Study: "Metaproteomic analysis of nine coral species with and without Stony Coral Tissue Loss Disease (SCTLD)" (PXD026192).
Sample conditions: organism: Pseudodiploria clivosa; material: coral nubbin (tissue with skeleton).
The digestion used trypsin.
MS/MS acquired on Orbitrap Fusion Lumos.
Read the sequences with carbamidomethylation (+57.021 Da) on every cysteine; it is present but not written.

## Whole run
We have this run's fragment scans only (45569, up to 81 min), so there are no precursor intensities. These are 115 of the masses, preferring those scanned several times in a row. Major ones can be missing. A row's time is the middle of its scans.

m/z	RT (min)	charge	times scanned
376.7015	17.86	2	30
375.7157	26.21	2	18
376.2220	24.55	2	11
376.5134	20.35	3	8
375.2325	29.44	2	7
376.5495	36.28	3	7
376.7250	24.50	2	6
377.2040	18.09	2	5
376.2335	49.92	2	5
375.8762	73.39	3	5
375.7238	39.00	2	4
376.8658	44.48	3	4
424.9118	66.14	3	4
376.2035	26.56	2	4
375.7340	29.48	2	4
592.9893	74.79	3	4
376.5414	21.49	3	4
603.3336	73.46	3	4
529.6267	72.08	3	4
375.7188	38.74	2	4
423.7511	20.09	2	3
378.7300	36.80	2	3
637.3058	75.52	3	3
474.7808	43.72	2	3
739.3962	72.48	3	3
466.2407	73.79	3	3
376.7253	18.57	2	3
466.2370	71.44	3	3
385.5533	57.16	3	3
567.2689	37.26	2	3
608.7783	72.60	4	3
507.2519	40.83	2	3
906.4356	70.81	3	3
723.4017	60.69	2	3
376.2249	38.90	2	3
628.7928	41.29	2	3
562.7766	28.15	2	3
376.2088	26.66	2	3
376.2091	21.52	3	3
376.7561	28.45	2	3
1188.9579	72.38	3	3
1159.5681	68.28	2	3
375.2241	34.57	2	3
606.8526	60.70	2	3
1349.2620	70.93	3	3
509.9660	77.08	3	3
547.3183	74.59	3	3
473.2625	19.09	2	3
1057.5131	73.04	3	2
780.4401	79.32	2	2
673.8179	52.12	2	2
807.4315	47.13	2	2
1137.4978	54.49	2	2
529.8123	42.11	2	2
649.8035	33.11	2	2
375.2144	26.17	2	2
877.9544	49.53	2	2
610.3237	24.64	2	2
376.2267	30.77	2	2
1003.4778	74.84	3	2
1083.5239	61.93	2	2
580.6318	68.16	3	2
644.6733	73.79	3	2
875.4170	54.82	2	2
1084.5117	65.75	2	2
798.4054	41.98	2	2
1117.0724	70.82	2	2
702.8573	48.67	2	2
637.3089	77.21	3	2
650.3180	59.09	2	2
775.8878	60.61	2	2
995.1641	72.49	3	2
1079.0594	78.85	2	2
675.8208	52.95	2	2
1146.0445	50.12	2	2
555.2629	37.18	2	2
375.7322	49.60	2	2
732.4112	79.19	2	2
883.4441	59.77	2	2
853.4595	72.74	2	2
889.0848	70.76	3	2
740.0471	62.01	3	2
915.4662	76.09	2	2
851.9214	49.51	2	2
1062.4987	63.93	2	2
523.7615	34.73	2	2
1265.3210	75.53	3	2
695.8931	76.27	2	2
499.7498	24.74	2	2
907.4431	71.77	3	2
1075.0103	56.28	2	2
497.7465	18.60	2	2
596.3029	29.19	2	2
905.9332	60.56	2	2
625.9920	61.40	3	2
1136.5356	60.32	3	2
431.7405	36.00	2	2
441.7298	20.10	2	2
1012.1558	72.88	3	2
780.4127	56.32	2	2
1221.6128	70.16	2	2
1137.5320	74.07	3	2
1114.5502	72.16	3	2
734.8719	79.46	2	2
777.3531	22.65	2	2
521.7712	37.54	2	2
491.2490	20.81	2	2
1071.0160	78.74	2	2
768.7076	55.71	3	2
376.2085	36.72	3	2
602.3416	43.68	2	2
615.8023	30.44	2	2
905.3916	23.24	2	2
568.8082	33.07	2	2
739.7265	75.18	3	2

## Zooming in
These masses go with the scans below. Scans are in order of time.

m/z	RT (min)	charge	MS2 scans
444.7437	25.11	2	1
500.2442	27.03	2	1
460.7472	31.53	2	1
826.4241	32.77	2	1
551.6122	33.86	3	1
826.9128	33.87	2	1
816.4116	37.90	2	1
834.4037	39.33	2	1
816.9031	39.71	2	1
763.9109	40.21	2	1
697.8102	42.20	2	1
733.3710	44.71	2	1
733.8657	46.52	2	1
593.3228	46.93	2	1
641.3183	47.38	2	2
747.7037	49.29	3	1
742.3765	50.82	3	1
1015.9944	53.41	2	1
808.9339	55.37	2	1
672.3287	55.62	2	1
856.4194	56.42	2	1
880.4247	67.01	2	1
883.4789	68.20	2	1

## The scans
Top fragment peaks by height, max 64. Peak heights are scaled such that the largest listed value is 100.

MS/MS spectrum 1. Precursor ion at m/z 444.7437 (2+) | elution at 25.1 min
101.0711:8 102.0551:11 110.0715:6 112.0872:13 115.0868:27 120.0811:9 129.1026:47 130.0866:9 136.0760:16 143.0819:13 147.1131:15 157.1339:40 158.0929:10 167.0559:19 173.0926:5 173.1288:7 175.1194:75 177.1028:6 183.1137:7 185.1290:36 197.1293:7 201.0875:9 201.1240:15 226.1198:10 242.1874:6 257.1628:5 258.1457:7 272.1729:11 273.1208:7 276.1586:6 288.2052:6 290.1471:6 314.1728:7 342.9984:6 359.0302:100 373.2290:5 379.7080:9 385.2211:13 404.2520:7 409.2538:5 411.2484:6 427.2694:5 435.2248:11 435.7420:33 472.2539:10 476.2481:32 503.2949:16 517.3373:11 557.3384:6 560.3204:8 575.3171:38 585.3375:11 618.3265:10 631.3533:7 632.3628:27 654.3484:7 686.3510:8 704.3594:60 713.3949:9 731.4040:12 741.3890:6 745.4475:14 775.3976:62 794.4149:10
Assignments:
175.1194: y1 +R
290.1471: y2 +N[+0.9840]
476.2481: y4 +SV
575.3171: y5 +V
704.3594: y6 +E
775.3976: y7 +A
185.1290: b2 +IA
314.1728: b3 +E
158.0929: y1-NH3
273.1208: y2-NH3
686.3510: y6-H2O
157.1339: a2
435.7420: precursor-H2O++
102.0551: immonium E
112.0872: immonium R-NH3
Call: IAEVSVN[+0.9840]R (confident)

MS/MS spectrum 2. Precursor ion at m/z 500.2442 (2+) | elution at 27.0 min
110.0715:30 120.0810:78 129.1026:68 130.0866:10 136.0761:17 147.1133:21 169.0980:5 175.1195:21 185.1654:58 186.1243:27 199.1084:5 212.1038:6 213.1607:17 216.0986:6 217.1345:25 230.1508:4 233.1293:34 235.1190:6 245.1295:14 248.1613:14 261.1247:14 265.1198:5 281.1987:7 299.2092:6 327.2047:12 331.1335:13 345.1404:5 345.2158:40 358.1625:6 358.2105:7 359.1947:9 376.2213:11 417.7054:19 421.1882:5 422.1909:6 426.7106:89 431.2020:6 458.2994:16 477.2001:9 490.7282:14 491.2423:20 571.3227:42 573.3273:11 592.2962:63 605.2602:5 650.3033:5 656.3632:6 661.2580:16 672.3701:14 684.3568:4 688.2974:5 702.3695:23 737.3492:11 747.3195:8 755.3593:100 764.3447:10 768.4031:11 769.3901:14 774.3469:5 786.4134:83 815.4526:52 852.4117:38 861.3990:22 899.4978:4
Assignments:
147.1133: y1 +K
248.1613: y2 +T
376.2213: y3 +Q
491.2423: y4 +N[+0.9840]
592.2962: y5 +T
755.3593: y6 +Y
852.4117: y7 +P
426.7106: y7++
245.1295: b2 +FP
129.1026: y1-H2O
130.0866: y1-NH3
230.1508: y2-H2O
358.2105: y3-H2O
359.1947: y3-NH3
737.3492: y6-H2O
417.7054: y7-H2O++
217.1345: a2
233.1293: internal-PY-CO
261.1247: internal-PY
265.1198: internal-YT
345.1404: internal-TN[+0.9840]Q
477.2001: internal-PYTN[+0.9840]
605.2602: internal-PYTN[+0.9840]Q
120.0810: immonium F
136.0761: immonium Y
Call: FPYTN[+0.9840]QTK (confident)

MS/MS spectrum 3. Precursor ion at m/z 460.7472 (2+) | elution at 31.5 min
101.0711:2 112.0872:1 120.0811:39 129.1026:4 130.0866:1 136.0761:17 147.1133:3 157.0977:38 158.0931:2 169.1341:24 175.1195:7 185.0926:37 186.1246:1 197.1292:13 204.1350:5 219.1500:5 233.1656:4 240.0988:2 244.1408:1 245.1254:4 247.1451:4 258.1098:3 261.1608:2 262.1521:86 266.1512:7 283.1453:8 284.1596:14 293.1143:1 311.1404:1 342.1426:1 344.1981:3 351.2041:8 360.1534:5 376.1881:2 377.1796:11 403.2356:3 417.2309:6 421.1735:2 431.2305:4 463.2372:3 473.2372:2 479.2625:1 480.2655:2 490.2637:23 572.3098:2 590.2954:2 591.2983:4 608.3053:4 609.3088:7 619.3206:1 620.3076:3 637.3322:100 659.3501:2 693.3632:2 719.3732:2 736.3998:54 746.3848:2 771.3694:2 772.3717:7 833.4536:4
Assignments:
175.1195: y1 +R
262.1521: y2 +S
377.1796: y3 +N[+0.9840]
490.2637: y4 +I
637.3322: y5 +F
736.3998: y6 +V
833.4536: y7 +P
417.2309: y7++
185.0926: b2 +SP
284.1596: b3 +V
431.2305: b4 +F
158.0931: y1-NH3
244.1408: y2-H2O
245.1254: y2-NH3
360.1534: y3-NH3
473.2372: y4-NH3
619.3206: y5-H2O
620.3076: y5-NH3
719.3732: y6-NH3
266.1512: b3-H2O
157.0977: a2
403.2356: a4
169.1341: internal-PV-CO
197.1292: internal-PV
219.1500: internal-VF-CO
233.1656: internal-FI-CO
247.1451: internal-VF
261.1608: internal-FI
344.1981: internal-PVF
376.1881: internal-FIN[+0.9840]
572.3098: internal-PVFIN[+0.9840]
112.0872: immonium R-NH3
120.0811: immonium F
Call: SPVFIN[+0.9840]SR (confident)

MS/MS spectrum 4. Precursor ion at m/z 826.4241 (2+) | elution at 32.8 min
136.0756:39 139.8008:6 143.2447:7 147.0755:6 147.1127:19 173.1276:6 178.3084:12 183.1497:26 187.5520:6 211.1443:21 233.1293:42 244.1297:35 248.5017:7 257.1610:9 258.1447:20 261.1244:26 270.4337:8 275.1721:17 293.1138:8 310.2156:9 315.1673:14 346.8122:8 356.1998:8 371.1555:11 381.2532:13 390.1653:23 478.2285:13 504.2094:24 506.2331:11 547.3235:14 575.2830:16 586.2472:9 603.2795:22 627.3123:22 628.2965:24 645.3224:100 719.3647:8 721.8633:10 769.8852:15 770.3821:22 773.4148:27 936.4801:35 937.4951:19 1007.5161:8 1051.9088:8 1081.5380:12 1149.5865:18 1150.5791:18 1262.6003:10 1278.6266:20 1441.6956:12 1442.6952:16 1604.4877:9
Assignments:
147.1127: y1 +K
275.1721: y2 +Q
645.3224: y6
773.4148: y7 +K
936.4801: y8 +Y
1149.5865: y10 +NV
1278.6266: y11 +E
1441.6956: y12 +Y
769.8852: y13++ +P
211.1443: b2 +IP
1007.5161: b8
257.1610: y2-H2O
258.1447: y2-NH3
627.3123: y6-H2O
628.2965: y6-NH3
356.1998: b3-H2O
183.1497: a2
233.1293: internal-PY-CO
261.1244: internal-PY
293.1138: internal-YE
371.1555: internal-PGTD
390.1653: internal-PYE
504.2094: internal-PYEN
603.2795: internal-PYENV
136.0756: immonium Y
770.3821: y13++ isotope
1442.6952: y12 isotope
Call: IPYENVYKPGTDQK (confident)

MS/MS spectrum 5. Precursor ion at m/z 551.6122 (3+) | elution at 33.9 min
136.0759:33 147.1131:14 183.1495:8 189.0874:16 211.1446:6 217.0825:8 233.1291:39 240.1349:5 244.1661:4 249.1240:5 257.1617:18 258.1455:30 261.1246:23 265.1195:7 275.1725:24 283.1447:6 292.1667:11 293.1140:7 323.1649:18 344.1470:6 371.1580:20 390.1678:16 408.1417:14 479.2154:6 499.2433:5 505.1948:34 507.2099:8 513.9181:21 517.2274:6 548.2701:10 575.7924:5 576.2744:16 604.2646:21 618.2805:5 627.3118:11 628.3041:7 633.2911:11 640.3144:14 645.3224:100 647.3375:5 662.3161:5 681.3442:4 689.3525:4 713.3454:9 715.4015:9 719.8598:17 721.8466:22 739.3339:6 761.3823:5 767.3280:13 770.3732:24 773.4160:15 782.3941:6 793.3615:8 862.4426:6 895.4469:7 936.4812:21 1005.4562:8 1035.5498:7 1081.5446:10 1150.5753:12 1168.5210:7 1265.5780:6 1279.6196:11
Relative to scan 4, this peptide measures about 0.98 Da heavier. Shared peaks include that scan's b2, y1, y2, y6, y7 and y8. Shifted by that mass, divided by the ion's charge: that scan's y10 to 1150.5753, y11 to 1279.6196, y13++ to 770.3732.
Assignments:
147.1131: y1 +K
275.1725: y2 +Q
548.2701: y5 +GTD
645.3224: y6 +P
323.1649: y6++
773.4160: y7 +K
936.4812: y8 +Y
1035.5498: y9 +V
1150.5753: y10 +N[+0.9840]
575.7924: y10++
1279.6196: y11 +E
640.3144: y11++
721.8466: y12++ +Y
770.3732: y13++ +P
513.9181: y13+++
211.1446: b2 +IP
618.2805: b5 +YEN[+0.9840]
257.1617: y2-H2O
258.1455: y2-NH3
627.3118: y6-H2O
183.1495: a2
189.0874: internal-TD-CO
217.0825: internal-TD
233.1291: internal-PY-CO
261.1246: internal-PY
265.1195: internal-YE-CO
292.1667: internal-YK
293.1140: internal-YE
344.1470: internal-EN[+0.9840]V
371.1580: internal-PGTD
390.1678: internal-PYE
408.1417: internal-YEN[+0.9840]
505.1948: internal-PYEN[+0.9840]
507.2099: internal-YEN[+0.9840]V
604.2646: internal-PYEN[+0.9840]V
767.3280: internal-PYEN[+0.9840]VY
136.0759: immonium Y
Call: IPYEN[+0.9840]VYKPGTDQK (confident)

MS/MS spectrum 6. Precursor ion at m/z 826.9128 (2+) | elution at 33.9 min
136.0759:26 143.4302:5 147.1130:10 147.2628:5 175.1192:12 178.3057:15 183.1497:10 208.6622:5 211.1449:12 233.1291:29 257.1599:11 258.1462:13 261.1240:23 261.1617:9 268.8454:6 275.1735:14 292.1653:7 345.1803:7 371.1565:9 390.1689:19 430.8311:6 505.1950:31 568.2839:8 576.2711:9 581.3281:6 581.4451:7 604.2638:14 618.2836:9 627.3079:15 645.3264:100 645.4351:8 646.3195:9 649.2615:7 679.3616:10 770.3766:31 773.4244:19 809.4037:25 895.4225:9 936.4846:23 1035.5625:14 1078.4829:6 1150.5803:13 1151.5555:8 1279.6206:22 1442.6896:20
Same neutral mass as scan 5, at another charge and at about the same time. Shared peaks include that scan's y2, y6, y7, y8, y9, y10, y11 and y13++.
Assignments:
147.1130: y1 +K
275.1735: y2 +Q
645.3264: y6
773.4244: y7 +K
936.4846: y8 +Y
1035.5625: y9 +V
1150.5803: y10 +N[+0.9840]
1279.6206: y11 +E
1442.6896: y12 +Y
770.3766: y13++ +P
211.1449: b2 +IP
618.2836: b5 +YEN[+0.9840]
258.1462: y2-NH3
627.3079: y6-H2O
183.1497: a2
233.1291: internal-PY-CO
261.1240: internal-PY
292.1653: internal-YK
371.1565: internal-PGTD
390.1689: internal-PYE
505.1950: internal-PYEN[+0.9840]
604.2638: internal-PYEN[+0.9840]V
136.0759: immonium Y
Call: IPYEN[+0.9840]VYKPGTDQK (confident)

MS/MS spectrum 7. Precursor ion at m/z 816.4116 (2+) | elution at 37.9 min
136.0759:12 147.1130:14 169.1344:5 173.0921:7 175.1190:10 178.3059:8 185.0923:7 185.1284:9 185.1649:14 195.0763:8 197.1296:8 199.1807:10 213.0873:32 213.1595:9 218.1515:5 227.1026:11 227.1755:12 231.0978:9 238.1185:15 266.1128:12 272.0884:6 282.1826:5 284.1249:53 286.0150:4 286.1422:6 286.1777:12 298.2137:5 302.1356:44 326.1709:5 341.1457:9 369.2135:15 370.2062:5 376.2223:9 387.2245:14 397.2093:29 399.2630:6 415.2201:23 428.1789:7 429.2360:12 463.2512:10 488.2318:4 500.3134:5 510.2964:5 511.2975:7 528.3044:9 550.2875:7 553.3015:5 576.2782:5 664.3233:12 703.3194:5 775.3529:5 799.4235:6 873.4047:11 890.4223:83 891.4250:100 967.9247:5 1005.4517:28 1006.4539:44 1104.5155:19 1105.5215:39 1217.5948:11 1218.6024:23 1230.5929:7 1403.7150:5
Assignments:
147.1130: y1 +K
218.1515: y2 +A
376.2223: y4 +SA
463.2512: y5 +S
550.2875: y6 +S
664.3233: y7 +N
890.4223: y9 +PE
1005.4517: y10 +D
1104.5155: y11 +V
1217.5948: y12 +L
231.0978: b2 +ET
302.1356: b3 +A
415.2201: b4 +L
528.3044: b5 +L
775.3529: y8-H2O
873.4047: y9-NH3
213.0873: b2-H2O
284.1249: b3-H2O
397.2093: b4-H2O
510.2964: b5-H2O
387.2245: a4
173.0921: internal-TA
185.1284: internal-AL
185.1649: internal-LV-CO
199.1807: internal-LL-CO
213.1595: internal-LV
227.1026: internal-PE
227.1755: internal-LL
286.1777: internal-TAL
298.2137: internal-ALL
341.1457: internal-PEN
399.2630: internal-TALL
428.1789: internal-PENS
Call: ETALLVDPENSSSAAK (confident)

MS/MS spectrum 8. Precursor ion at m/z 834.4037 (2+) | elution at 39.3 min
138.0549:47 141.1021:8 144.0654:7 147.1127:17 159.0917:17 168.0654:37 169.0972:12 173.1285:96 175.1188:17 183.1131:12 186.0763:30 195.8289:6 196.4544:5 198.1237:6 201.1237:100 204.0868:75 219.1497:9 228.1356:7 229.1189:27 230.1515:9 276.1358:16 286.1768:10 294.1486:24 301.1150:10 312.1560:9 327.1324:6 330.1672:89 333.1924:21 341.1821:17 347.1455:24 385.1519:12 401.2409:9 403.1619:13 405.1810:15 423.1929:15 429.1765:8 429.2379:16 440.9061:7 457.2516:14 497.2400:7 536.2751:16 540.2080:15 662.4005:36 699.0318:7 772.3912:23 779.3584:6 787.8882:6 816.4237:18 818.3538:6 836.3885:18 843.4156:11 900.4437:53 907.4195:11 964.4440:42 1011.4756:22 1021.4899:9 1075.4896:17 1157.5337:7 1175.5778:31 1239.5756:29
Assignments:
147.1127: y1 +K
294.1486: y2 +M[+15.9949]
423.1929: y3 +E
536.2751: y4 +I
779.3584: y6 +NE
836.3885: y7 +G
907.4195: y8 +A
964.4440: y9 +G
1239.5756: y11 +FQ
201.1237: b2 +TV
330.1672: b3 +E
429.2379: b4 +V
230.1515: y2-CH4SO
276.1358: y2-H2O
405.1810: y3-H2O
772.3912: y7-CH4SO
900.4437: y9-CH4SO
1075.4896: y10-NH3
1175.5778: y11-CH4SO
183.1131: b2-H2O
312.1560: b3-H2O
173.1285: a2
401.2409: a4
229.1189: internal-VE
301.1150: internal-GNE
Call: TVEVFQGAGNEIEM[+15.9949]K (confident)

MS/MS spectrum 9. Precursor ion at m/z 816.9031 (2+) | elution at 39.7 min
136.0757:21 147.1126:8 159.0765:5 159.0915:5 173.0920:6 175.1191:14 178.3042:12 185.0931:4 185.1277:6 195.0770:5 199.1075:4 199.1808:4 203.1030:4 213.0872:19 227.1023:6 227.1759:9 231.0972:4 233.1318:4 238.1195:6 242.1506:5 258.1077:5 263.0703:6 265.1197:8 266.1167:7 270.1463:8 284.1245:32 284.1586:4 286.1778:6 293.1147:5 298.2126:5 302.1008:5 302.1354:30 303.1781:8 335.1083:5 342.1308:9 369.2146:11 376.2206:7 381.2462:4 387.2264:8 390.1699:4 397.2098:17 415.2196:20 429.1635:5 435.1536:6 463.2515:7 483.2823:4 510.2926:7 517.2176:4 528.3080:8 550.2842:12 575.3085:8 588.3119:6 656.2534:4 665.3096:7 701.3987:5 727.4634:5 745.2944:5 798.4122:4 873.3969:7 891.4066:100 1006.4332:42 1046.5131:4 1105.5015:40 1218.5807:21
Against scan 7, this peptide measures about 0.98 Da heavier. Recurring here: that scan's b2, b3, b4, b5, y1, y4, y5 and y6. Moved by the same mass: that scan's y7 to 665.3096, y9 to 891.4066, y10 to 1006.4332, y11 to 1105.5015, y12 to 1218.5807.
Assignments:
147.1126: y1 +K
376.2206: y4 +SAA
463.2515: y5 +S
550.2842: y6 +S
665.3096: y7 +N[+0.9840]
891.4066: y9 +PE
1006.4332: y10 +D
1105.5015: y11 +V
1218.5807: y12 +L
231.0972: b2 +ET
302.1354: b3 +A
415.2196: b4 +L
528.3080: b5 +L
873.3969: y9-H2O
213.0872: b2-H2O
284.1245: b3-H2O
397.2098: b4-H2O
510.2926: b5-H2O
203.1030: a2
387.2264: a4
159.0765: internal-SA
173.0920: internal-TA
185.1277: internal-AL
199.1075: internal-PE-CO
199.1808: internal-LL-CO
227.1023: internal-PE
227.1759: internal-LL
286.1778: internal-TAL
298.2126: internal-ALL
342.1308: internal-DPE
429.1635: internal-PEN[+0.9840]S
Call: ETALLVDPEN[+0.9840]SSSAAK (confident)

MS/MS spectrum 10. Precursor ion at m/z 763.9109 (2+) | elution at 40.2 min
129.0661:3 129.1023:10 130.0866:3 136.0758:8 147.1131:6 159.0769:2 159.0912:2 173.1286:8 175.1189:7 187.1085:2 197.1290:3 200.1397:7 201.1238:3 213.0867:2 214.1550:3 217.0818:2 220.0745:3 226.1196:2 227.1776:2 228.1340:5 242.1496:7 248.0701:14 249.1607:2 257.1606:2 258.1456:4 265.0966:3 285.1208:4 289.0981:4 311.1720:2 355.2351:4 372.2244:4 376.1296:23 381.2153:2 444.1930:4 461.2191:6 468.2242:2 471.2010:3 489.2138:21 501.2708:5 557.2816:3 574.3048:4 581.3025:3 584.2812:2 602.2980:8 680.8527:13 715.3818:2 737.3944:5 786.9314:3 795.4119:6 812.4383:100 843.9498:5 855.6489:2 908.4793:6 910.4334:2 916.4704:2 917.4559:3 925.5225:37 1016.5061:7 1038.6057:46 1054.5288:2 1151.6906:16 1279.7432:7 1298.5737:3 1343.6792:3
Assignments:
175.1189: y1 +R
925.5225: y8
1038.6057: y9 +I
1151.6906: y10 +I
1279.7432: y11 +Q
248.0701: b2 +SC
376.1296: b3 +Q
489.2138: b4 +I
602.2980: b5 +I
715.3818: b6 +I
812.4383: b7 +P
1054.5288: b9 +QN
471.2010: b4-H2O
584.2812: b5-H2O
795.4119: b7-NH3
220.0745: a2
461.2191: a4
574.3048: a5
214.1550: internal-QI-CO
226.1196: internal-PQ
227.1776: internal-II
242.1496: internal-QI
289.0981: internal-CQ
355.2351: internal-QII
468.2242: internal-PQNQ
581.3025: internal-PQNQL
Call: SCQIIIPQNQLGR (confident)

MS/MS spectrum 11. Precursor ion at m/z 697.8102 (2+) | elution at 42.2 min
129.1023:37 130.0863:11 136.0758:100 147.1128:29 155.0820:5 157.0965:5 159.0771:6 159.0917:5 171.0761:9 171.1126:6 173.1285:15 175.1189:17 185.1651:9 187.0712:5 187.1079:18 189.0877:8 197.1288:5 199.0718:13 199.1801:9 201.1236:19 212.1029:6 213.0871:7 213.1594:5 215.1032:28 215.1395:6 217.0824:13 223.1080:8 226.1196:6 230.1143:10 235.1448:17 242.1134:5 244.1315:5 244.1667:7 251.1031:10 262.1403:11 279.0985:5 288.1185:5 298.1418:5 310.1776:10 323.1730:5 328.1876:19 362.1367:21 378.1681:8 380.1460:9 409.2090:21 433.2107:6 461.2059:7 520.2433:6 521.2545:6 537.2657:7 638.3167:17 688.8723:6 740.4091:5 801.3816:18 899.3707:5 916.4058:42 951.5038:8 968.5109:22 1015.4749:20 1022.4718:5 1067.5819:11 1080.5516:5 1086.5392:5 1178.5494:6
Assignments:
147.1128: y1 +K
262.1403: y2 +D
409.2090: y3 +F
537.2657: y4 +Q
638.3167: y5 +T
801.3816: y6 +Y
916.4058: y7 +D
1015.4749: y8 +V
1178.5494: y9 +Y
217.0824: b2 +ES
380.1460: b3 +Y
129.1023: y1-H2O
130.0863: y1-NH3
244.1315: y2-H2O
520.2433: y4-NH3
199.0718: b2-H2O
362.1367: b3-H2O
461.2059: b4-H2O
189.0877: a2
187.1079: internal-VD-CO
212.1029: internal-TQ-H2O
215.1032: internal-VD
223.1080: internal-SY-CO
230.1143: internal-TQ
251.1031: internal-SY
279.0985: internal-DY
378.1681: internal-YVD
136.0758: immonium Y
Call: ESYVDYTQFDK (confident)

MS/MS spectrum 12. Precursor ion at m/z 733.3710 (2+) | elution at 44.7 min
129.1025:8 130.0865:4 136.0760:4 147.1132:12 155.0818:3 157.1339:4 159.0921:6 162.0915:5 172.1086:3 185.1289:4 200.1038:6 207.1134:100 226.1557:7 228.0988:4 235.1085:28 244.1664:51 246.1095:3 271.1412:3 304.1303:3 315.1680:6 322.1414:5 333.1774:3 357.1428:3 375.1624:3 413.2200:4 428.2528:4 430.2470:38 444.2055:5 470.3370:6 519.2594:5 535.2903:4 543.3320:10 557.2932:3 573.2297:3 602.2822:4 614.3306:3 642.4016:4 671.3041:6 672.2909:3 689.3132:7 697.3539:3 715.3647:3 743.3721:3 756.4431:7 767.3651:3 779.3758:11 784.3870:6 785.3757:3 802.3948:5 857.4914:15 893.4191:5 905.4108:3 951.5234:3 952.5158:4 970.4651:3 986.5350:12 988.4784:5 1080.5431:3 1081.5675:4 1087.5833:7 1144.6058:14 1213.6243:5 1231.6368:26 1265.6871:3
Assignments:
147.1132: y1 +K
244.1664: y2 +P
430.2470: y3 +W
543.3320: y4 +I
642.4016: y5 +V
756.4431: y6 +N
857.4914: y7 +T
986.5350: y8 +E
1087.5833: y9 +T
1144.6058: y10 +G
1231.6368: y11 +S
235.1085: b2 +SF
322.1414: b3 +S
129.1025: y1-H2O
130.0865: y1-NH3
226.1557: y2-H2O
413.2200: y3-NH3
535.2903: y9-H2O++
1213.6243: y11-H2O
304.1303: b3-H2O
905.4108: b9-H2O
207.1134: a2
228.0988: internal-SGT-H2O
246.1095: internal-SGT
315.1680: internal-TNV
428.2528: internal-TNVI
159.0921: immonium W
Call: SFSGTETNVIWPK (confident)

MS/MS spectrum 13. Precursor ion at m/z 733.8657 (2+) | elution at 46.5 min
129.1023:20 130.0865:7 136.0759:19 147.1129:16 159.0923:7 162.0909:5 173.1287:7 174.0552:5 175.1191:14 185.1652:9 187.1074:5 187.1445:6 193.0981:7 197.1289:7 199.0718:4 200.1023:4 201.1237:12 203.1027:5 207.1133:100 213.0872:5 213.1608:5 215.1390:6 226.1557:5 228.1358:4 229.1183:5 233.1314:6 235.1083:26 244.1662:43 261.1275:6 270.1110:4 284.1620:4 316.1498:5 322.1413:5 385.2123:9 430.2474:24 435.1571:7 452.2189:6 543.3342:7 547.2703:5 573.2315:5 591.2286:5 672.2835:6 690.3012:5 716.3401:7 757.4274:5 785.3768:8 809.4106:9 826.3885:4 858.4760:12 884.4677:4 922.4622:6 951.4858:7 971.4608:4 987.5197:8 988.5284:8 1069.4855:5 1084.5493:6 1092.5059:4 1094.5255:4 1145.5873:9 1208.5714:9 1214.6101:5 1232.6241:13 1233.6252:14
Relative to scan 12, this peptide measures about 0.99 Da heavier. The peaks in common include scan 12's b2, b3, y1, y2, y3 and y4. Moved by the same mass: scan 12's y6 to 757.4274, y7 to 858.4760, y8 to 987.5197, y10 to 1145.5873, y11 to 1232.6241.
Assignments:
147.1129: y1 +K
244.1662: y2 +P
430.2474: y3 +W
543.3342: y4 +I
757.4274: y6 +N[+0.9840]V
858.4760: y7 +T
987.5197: y8 +E
1145.5873: y10 +GT
1232.6241: y11 +S
235.1083: b2 +SF
322.1413: b3 +S
129.1023: y1-H2O
130.0865: y1-NH3
226.1557: y2-H2O
1214.6101: y11-H2O
207.1133: a2
185.1652: internal-VI-CO
213.1608: internal-VI
316.1498: internal-TN[+0.9840]V
159.0923: immonium W
988.5284: y8 isotope
1233.6252: y11 isotope
Call: SFSGTETN[+0.9840]VIWPK (fairly confident)

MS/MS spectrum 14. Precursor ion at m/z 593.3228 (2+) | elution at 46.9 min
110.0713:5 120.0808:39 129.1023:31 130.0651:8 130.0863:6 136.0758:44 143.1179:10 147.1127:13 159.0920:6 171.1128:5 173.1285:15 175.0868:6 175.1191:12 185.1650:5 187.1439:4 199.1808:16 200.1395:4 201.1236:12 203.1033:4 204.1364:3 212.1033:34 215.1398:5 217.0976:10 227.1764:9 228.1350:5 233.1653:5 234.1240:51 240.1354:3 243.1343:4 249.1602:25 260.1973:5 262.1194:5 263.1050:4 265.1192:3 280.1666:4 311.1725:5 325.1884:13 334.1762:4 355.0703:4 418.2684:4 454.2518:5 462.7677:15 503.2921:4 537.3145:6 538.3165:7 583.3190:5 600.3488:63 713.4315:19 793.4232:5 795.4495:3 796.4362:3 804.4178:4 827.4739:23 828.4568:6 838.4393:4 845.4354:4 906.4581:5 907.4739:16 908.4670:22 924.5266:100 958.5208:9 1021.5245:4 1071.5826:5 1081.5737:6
Assignments:
175.1191: y1 +R
503.2921: y4 +NLT
600.3488: y5 +P
713.4315: y6 +L
827.4739: y7 +N
924.5266: y8 +P
462.7677: y8++
262.1194: b2 +NF
583.3190: y5-NH3
454.2518: y8-NH3++
234.1240: a2
187.1439: internal-LT-CO
200.1395: internal-NL-CO
212.1033: internal-PN
215.1398: internal-LT
228.1350: internal-NL
325.1884: internal-PNL
120.0808: immonium F
Call: NFPNLPNLTR (confident)

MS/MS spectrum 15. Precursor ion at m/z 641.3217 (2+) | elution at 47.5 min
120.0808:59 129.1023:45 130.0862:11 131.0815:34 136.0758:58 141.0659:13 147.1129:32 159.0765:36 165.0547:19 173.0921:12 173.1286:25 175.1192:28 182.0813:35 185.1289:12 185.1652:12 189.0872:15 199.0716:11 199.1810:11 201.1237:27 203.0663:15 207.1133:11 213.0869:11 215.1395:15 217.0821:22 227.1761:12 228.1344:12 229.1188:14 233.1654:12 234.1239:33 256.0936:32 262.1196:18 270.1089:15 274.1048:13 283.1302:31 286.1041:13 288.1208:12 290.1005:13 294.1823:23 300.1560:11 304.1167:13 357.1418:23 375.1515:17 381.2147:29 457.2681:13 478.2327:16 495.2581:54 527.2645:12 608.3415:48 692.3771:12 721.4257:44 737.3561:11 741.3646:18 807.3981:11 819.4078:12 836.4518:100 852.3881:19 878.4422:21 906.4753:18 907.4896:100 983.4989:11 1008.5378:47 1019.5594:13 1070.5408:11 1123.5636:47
Assignments:
147.1129: y1 +K
294.1823: y2 +F
381.2147: y3 +S
495.2581: y4 +N
608.3415: y5 +L
721.4257: y6 +L
836.4518: y7 +D
907.4896: y8 +A
1008.5378: y9 +T
1123.5636: y10 +N[+0.9840]
159.0765: b2 +AS
274.1048: b3 +N[+0.9840]
375.1515: b4 +T
129.1023: y1-H2O
130.0862: y1-NH3
478.2327: y4-NH3
141.0659: b2-H2O
256.0936: b3-H2O
357.1418: b4-H2O
131.0815: a2
173.0921: internal-TA
189.0872: internal-N[+0.9840]T-CO
199.0716: internal-N[+0.9840]T-H2O
199.1810: internal-LL-CO
201.1237: internal-DL-CO
203.0663: internal-SN[+0.9840]
217.0821: internal-N[+0.9840]T
227.1761: internal-LL
228.1344: internal-LN
229.1188: internal-DL
270.1089: internal-N[+0.9840]TA-H2O
286.1041: internal-SN[+0.9840]T-H2O
288.1208: internal-N[+0.9840]TA
300.1560: internal-ADL
304.1167: internal-SN[+0.9840]T
120.0808: immonium F
Call: ASN[+0.9840]TADLLNSFK (confident)

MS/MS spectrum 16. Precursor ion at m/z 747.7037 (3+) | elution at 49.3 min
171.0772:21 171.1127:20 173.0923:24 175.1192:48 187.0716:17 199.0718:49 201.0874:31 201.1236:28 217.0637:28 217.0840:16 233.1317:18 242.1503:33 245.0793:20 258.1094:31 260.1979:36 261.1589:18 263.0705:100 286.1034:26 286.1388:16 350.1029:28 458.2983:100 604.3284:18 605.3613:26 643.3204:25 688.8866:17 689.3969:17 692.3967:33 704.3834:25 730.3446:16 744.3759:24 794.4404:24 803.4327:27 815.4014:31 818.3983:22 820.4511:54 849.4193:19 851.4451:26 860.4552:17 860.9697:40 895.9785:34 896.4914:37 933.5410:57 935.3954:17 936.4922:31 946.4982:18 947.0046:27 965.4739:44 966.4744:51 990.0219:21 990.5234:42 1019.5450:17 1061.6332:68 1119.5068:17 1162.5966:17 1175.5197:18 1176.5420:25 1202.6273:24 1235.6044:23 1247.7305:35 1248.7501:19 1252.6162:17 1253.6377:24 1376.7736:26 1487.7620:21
Assignments:
260.1979: y2 +LK
458.2983: y4 +PT
605.3613: y5 +F
692.3967: y6 +S
820.4511: y7 +Q
933.5410: y8 +I
1061.6332: y9 +K
1247.7305: y11 +SV
1376.7736: y12 +E
688.8866: y12++
860.4552: y15++ +N[+0.9840]EV
895.9785: y16++ +A
946.4982: y17++ +T
990.0219: y18++ +S
263.0705: b2 +M[+15.9949]D
350.1029: b3 +S
803.4327: y7-NH3
794.4404: y14-NH3++
851.4451: y15-H2O++
199.0718: b2-CH4SO
286.1034: b3-CH4SO
947.0046: y17++ isotope
990.5234: y18++ isotope
Call: M[+15.9949]DSTAN[+0.9840]EVESVKIQSFPTLK (confident)

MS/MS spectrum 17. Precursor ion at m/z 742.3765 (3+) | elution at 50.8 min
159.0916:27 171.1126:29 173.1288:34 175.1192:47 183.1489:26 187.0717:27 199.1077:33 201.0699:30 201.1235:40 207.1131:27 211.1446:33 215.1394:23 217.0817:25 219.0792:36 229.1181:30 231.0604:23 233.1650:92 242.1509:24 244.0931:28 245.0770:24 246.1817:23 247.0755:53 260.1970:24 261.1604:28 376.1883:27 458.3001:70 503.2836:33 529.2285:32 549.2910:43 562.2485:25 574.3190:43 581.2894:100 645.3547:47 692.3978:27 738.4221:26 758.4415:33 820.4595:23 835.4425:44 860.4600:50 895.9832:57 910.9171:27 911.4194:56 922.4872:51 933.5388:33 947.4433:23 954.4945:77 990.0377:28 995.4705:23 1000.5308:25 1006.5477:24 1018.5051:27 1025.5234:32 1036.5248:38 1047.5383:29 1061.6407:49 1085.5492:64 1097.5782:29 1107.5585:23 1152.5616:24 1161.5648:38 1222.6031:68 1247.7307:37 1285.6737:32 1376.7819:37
Compared with scan 16, the neutral mass is about 15.98 Da lighter. The peaks in common include that scan's y7, y8, y9, y11, y12, y15++, y16++ and y18++.
Assignments:
260.1970: y2 +LK
458.3001: y4 +PT
692.3978: y6 +SF
820.4595: y7 +Q
933.5388: y8 +I
1061.6407: y9 +K
1247.7307: y11 +SV
1376.7819: y12 +E
738.4221: y13++ +V
860.4600: y15++ +N[+0.9840]E
895.9832: y16++ +A
990.0377: y18++ +ST
1047.5383: y19++ +D
247.0755: b2 +MD
219.0792: a2
Call: MDSTAN[+0.9840]EVESVKIQSFPTLK (fairly confident)

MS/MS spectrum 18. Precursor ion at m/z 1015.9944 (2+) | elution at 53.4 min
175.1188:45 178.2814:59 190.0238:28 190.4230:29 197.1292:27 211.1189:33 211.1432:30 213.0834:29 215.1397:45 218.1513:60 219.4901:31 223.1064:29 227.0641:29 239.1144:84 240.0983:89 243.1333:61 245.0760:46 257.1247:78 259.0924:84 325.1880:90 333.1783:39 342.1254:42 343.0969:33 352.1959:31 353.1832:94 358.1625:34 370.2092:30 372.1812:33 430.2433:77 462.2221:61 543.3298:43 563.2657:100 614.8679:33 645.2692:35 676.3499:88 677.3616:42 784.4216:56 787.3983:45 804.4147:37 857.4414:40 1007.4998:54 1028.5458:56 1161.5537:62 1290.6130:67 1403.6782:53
Assignments:
218.1513: y2 +AK
333.1783: y3 +D
462.2221: y4 +E
563.2657: y5 +T
676.3499: y6 +I
804.4147: y7 +Q
1161.5537: y10 +DEL
1290.6130: y11 +E
1403.6782: y12 +L
257.1247: b2 +QQ
370.2092: b3 +I
787.3983: y7-NH3
1028.5458: y9-H2O
239.1144: b2-H2O
240.0983: b2-NH3
352.1959: b3-H2O
353.1832: b3-NH3
197.1292: internal-IT-H2O
215.1397: internal-IT
243.1333: internal-IE
245.0760: internal-ED
259.0924: internal-EE
358.1625: internal-LED
Call: QQIEELEDELQITEDAK (confident)

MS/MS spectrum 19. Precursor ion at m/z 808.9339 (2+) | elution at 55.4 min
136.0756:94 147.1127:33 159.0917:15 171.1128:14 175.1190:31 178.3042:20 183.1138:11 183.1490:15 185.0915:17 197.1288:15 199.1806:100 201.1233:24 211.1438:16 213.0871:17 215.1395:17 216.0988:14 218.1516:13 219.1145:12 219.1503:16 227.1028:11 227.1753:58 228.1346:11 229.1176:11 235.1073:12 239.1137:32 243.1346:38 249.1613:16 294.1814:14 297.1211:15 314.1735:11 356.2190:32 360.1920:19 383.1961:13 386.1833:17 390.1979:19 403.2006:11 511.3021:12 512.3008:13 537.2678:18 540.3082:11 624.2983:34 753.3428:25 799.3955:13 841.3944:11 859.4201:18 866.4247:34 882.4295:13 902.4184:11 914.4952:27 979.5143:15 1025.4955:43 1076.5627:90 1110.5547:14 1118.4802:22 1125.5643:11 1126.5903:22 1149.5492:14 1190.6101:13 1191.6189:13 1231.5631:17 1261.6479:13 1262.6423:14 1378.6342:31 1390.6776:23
Assignments:
147.1127: y1 +K
218.1516: y2 +A
390.1979: y4 +GN[+0.9840]
537.2678: y5 +F
624.2983: y6 +S
753.3428: y7 +E
866.4247: y8 +L
979.5143: y9 +L
1076.5627: y10 +P
1190.6101: y11 +N
1261.6479: y12 +A
1390.6776: y13 +E
227.1753: b2 +II
356.2190: b3 +E
201.1233: y2-NH3
199.1806: a2
314.1735: internal-IEA
1191.6189: y11 isotope
1262.6423: y12 isotope
Call: IIEANPLLESFGN[+0.9840]AK (tentative); alternatively ILEANPLLESFGN[+0.9840]AK (tentative)
The I/L forms fit the peaks equally well.

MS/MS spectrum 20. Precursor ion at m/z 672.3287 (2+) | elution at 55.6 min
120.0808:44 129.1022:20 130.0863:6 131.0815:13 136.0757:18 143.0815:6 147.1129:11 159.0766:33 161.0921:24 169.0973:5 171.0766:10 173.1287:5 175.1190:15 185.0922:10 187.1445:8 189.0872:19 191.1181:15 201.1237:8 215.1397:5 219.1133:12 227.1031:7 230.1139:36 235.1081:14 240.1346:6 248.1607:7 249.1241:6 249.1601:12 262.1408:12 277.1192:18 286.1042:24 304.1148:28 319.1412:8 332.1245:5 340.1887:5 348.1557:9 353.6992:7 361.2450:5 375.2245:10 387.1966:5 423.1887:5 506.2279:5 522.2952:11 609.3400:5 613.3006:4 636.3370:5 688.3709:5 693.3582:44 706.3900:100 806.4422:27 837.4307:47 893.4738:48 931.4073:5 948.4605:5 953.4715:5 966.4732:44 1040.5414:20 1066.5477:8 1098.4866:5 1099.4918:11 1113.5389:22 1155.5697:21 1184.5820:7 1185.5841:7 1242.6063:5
Assignments:
147.1129: y1 +K
262.1408: y2 +D
375.2245: y3 +L
522.2952: y4 +F
636.3370: y5 +N
693.3582: y6 +G
806.4422: y7 +L
893.4738: y8 +S
1040.5414: y9 +F
1155.5697: y10 +N[+0.9840]
1242.6063: y11 +S
189.0872: b2 +TS
304.1148: b3 +N[+0.9840]
129.1022: y1-H2O
130.0863: y1-NH3
171.0766: b2-H2O
286.1042: b3-H2O
161.0921: a2
319.1412: internal-GNF
120.0808: immonium F
Call: TSN[+0.9840]FSLGNFLDK (confident)

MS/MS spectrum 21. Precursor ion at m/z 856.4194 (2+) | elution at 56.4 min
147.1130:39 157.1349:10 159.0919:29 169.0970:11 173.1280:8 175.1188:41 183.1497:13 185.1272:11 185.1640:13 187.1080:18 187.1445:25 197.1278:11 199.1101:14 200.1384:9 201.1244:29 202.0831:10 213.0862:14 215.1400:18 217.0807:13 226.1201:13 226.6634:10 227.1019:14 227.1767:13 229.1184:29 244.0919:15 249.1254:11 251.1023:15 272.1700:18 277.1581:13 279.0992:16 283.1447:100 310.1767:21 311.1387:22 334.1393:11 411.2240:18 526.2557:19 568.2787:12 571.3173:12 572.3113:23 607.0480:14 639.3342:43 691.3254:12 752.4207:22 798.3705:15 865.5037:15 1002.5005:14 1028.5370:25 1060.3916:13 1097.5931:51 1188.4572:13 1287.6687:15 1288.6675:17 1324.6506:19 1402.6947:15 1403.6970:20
Assignments:
147.1130: y1 +K
310.1767: y2 +Y
411.2240: y3 +T
526.2557: y4 +N[+0.9840]
639.3342: y5 +L
752.4207: y6 +I
865.5037: y7 +I
311.1387: b2 +FY
1097.5931: y9-H2O
283.1447: a2
Call: FYNGDSYIILN[+0.9840]TYK (confident)

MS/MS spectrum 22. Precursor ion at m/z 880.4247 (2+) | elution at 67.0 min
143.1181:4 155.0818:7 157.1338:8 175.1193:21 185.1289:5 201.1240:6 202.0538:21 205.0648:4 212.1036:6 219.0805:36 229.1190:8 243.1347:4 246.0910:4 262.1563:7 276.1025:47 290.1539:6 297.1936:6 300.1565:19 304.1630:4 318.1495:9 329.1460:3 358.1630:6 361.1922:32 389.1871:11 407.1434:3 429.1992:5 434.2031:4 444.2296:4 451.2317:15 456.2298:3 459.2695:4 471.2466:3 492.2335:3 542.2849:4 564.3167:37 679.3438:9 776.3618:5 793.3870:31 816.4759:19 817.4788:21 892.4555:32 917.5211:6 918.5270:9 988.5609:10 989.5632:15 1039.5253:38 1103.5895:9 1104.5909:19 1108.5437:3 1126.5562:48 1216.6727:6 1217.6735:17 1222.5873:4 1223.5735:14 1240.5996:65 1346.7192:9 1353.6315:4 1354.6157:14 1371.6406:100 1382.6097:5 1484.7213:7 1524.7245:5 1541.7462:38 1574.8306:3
Assignments: -
Call: no peptide assigned

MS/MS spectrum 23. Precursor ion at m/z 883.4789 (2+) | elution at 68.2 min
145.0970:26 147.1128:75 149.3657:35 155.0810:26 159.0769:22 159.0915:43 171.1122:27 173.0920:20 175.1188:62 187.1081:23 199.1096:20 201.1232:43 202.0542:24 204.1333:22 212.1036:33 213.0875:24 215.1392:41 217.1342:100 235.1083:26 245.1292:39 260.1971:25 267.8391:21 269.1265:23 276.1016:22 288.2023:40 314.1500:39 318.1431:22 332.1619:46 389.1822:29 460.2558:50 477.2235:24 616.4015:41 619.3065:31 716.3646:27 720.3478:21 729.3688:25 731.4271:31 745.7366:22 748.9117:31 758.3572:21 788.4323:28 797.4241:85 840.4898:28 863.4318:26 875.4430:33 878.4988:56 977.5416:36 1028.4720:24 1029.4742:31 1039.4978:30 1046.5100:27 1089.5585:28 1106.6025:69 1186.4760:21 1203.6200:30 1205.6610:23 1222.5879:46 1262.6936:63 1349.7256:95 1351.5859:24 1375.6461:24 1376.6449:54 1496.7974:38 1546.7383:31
Assignments:
147.1128: y1 +K
260.1971: y2 +L
616.4015: y5 +KDL
731.4271: y6 +N[+0.9840]
878.4988: y7 +F
1106.6025: y9 +EV
1205.6610: y10 +V
1262.6936: y11 +G
1349.7256: y12 +S
1496.7974: y13 +F
748.9117: y13++
797.4241: y14++ +P
173.0920: b2 +TA
788.4323: y14-H2O++
155.0810: b2-H2O
1375.6461: b13-H2O
1376.6449: b13-NH3
145.0970: a2
314.1500: internal-PFS-H2O
332.1619: internal-PFS
389.1822: internal-PFSG
Call: TAPFSGVEVFN[+0.9840]KDLLK (confident)

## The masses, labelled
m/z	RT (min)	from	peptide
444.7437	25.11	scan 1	IAEVSVN[+0.9840]R
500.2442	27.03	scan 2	FPYTN[+0.9840]QTK
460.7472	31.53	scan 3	SPVFIN[+0.9840]SR
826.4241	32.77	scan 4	IPYENVYKPGTDQK
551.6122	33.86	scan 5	IPYEN[+0.9840]VYKPGTDQK
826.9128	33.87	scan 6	IPYEN[+0.9840]VYKPGTDQK
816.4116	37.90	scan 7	ETALLVDPENSSSAAK
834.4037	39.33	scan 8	TVEVFQGAGNEIEM[+15.9949]K
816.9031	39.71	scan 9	ETALLVDPEN[+0.9840]SSSAAK
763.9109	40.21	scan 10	SCQIIIPQNQLGR
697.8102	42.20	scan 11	ESYVDYTQFDK
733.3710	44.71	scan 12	SFSGTETNVIWPK
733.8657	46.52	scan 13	SFSGTETN[+0.9840]VIWPK
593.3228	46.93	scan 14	NFPNLPNLTR
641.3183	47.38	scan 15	ASN[+0.9840]TADLLNSFK
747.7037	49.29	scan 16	M[+15.9949]DSTAN[+0.9840]EVESVKIQSFPTLK
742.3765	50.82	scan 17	MDSTAN[+0.9840]EVESVKIQSFPTLK
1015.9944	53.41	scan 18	QQIEELEDELQITEDAK
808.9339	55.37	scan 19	IIEANPLLESFGN[+0.9840]AK (I or L uncertain)
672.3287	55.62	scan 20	TSN[+0.9840]FSLGNFLDK
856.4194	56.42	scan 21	FYNGDSYIILN[+0.9840]TYK
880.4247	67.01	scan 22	unlabelled
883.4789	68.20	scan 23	TAPFSGVEVFN[+0.9840]KDLLK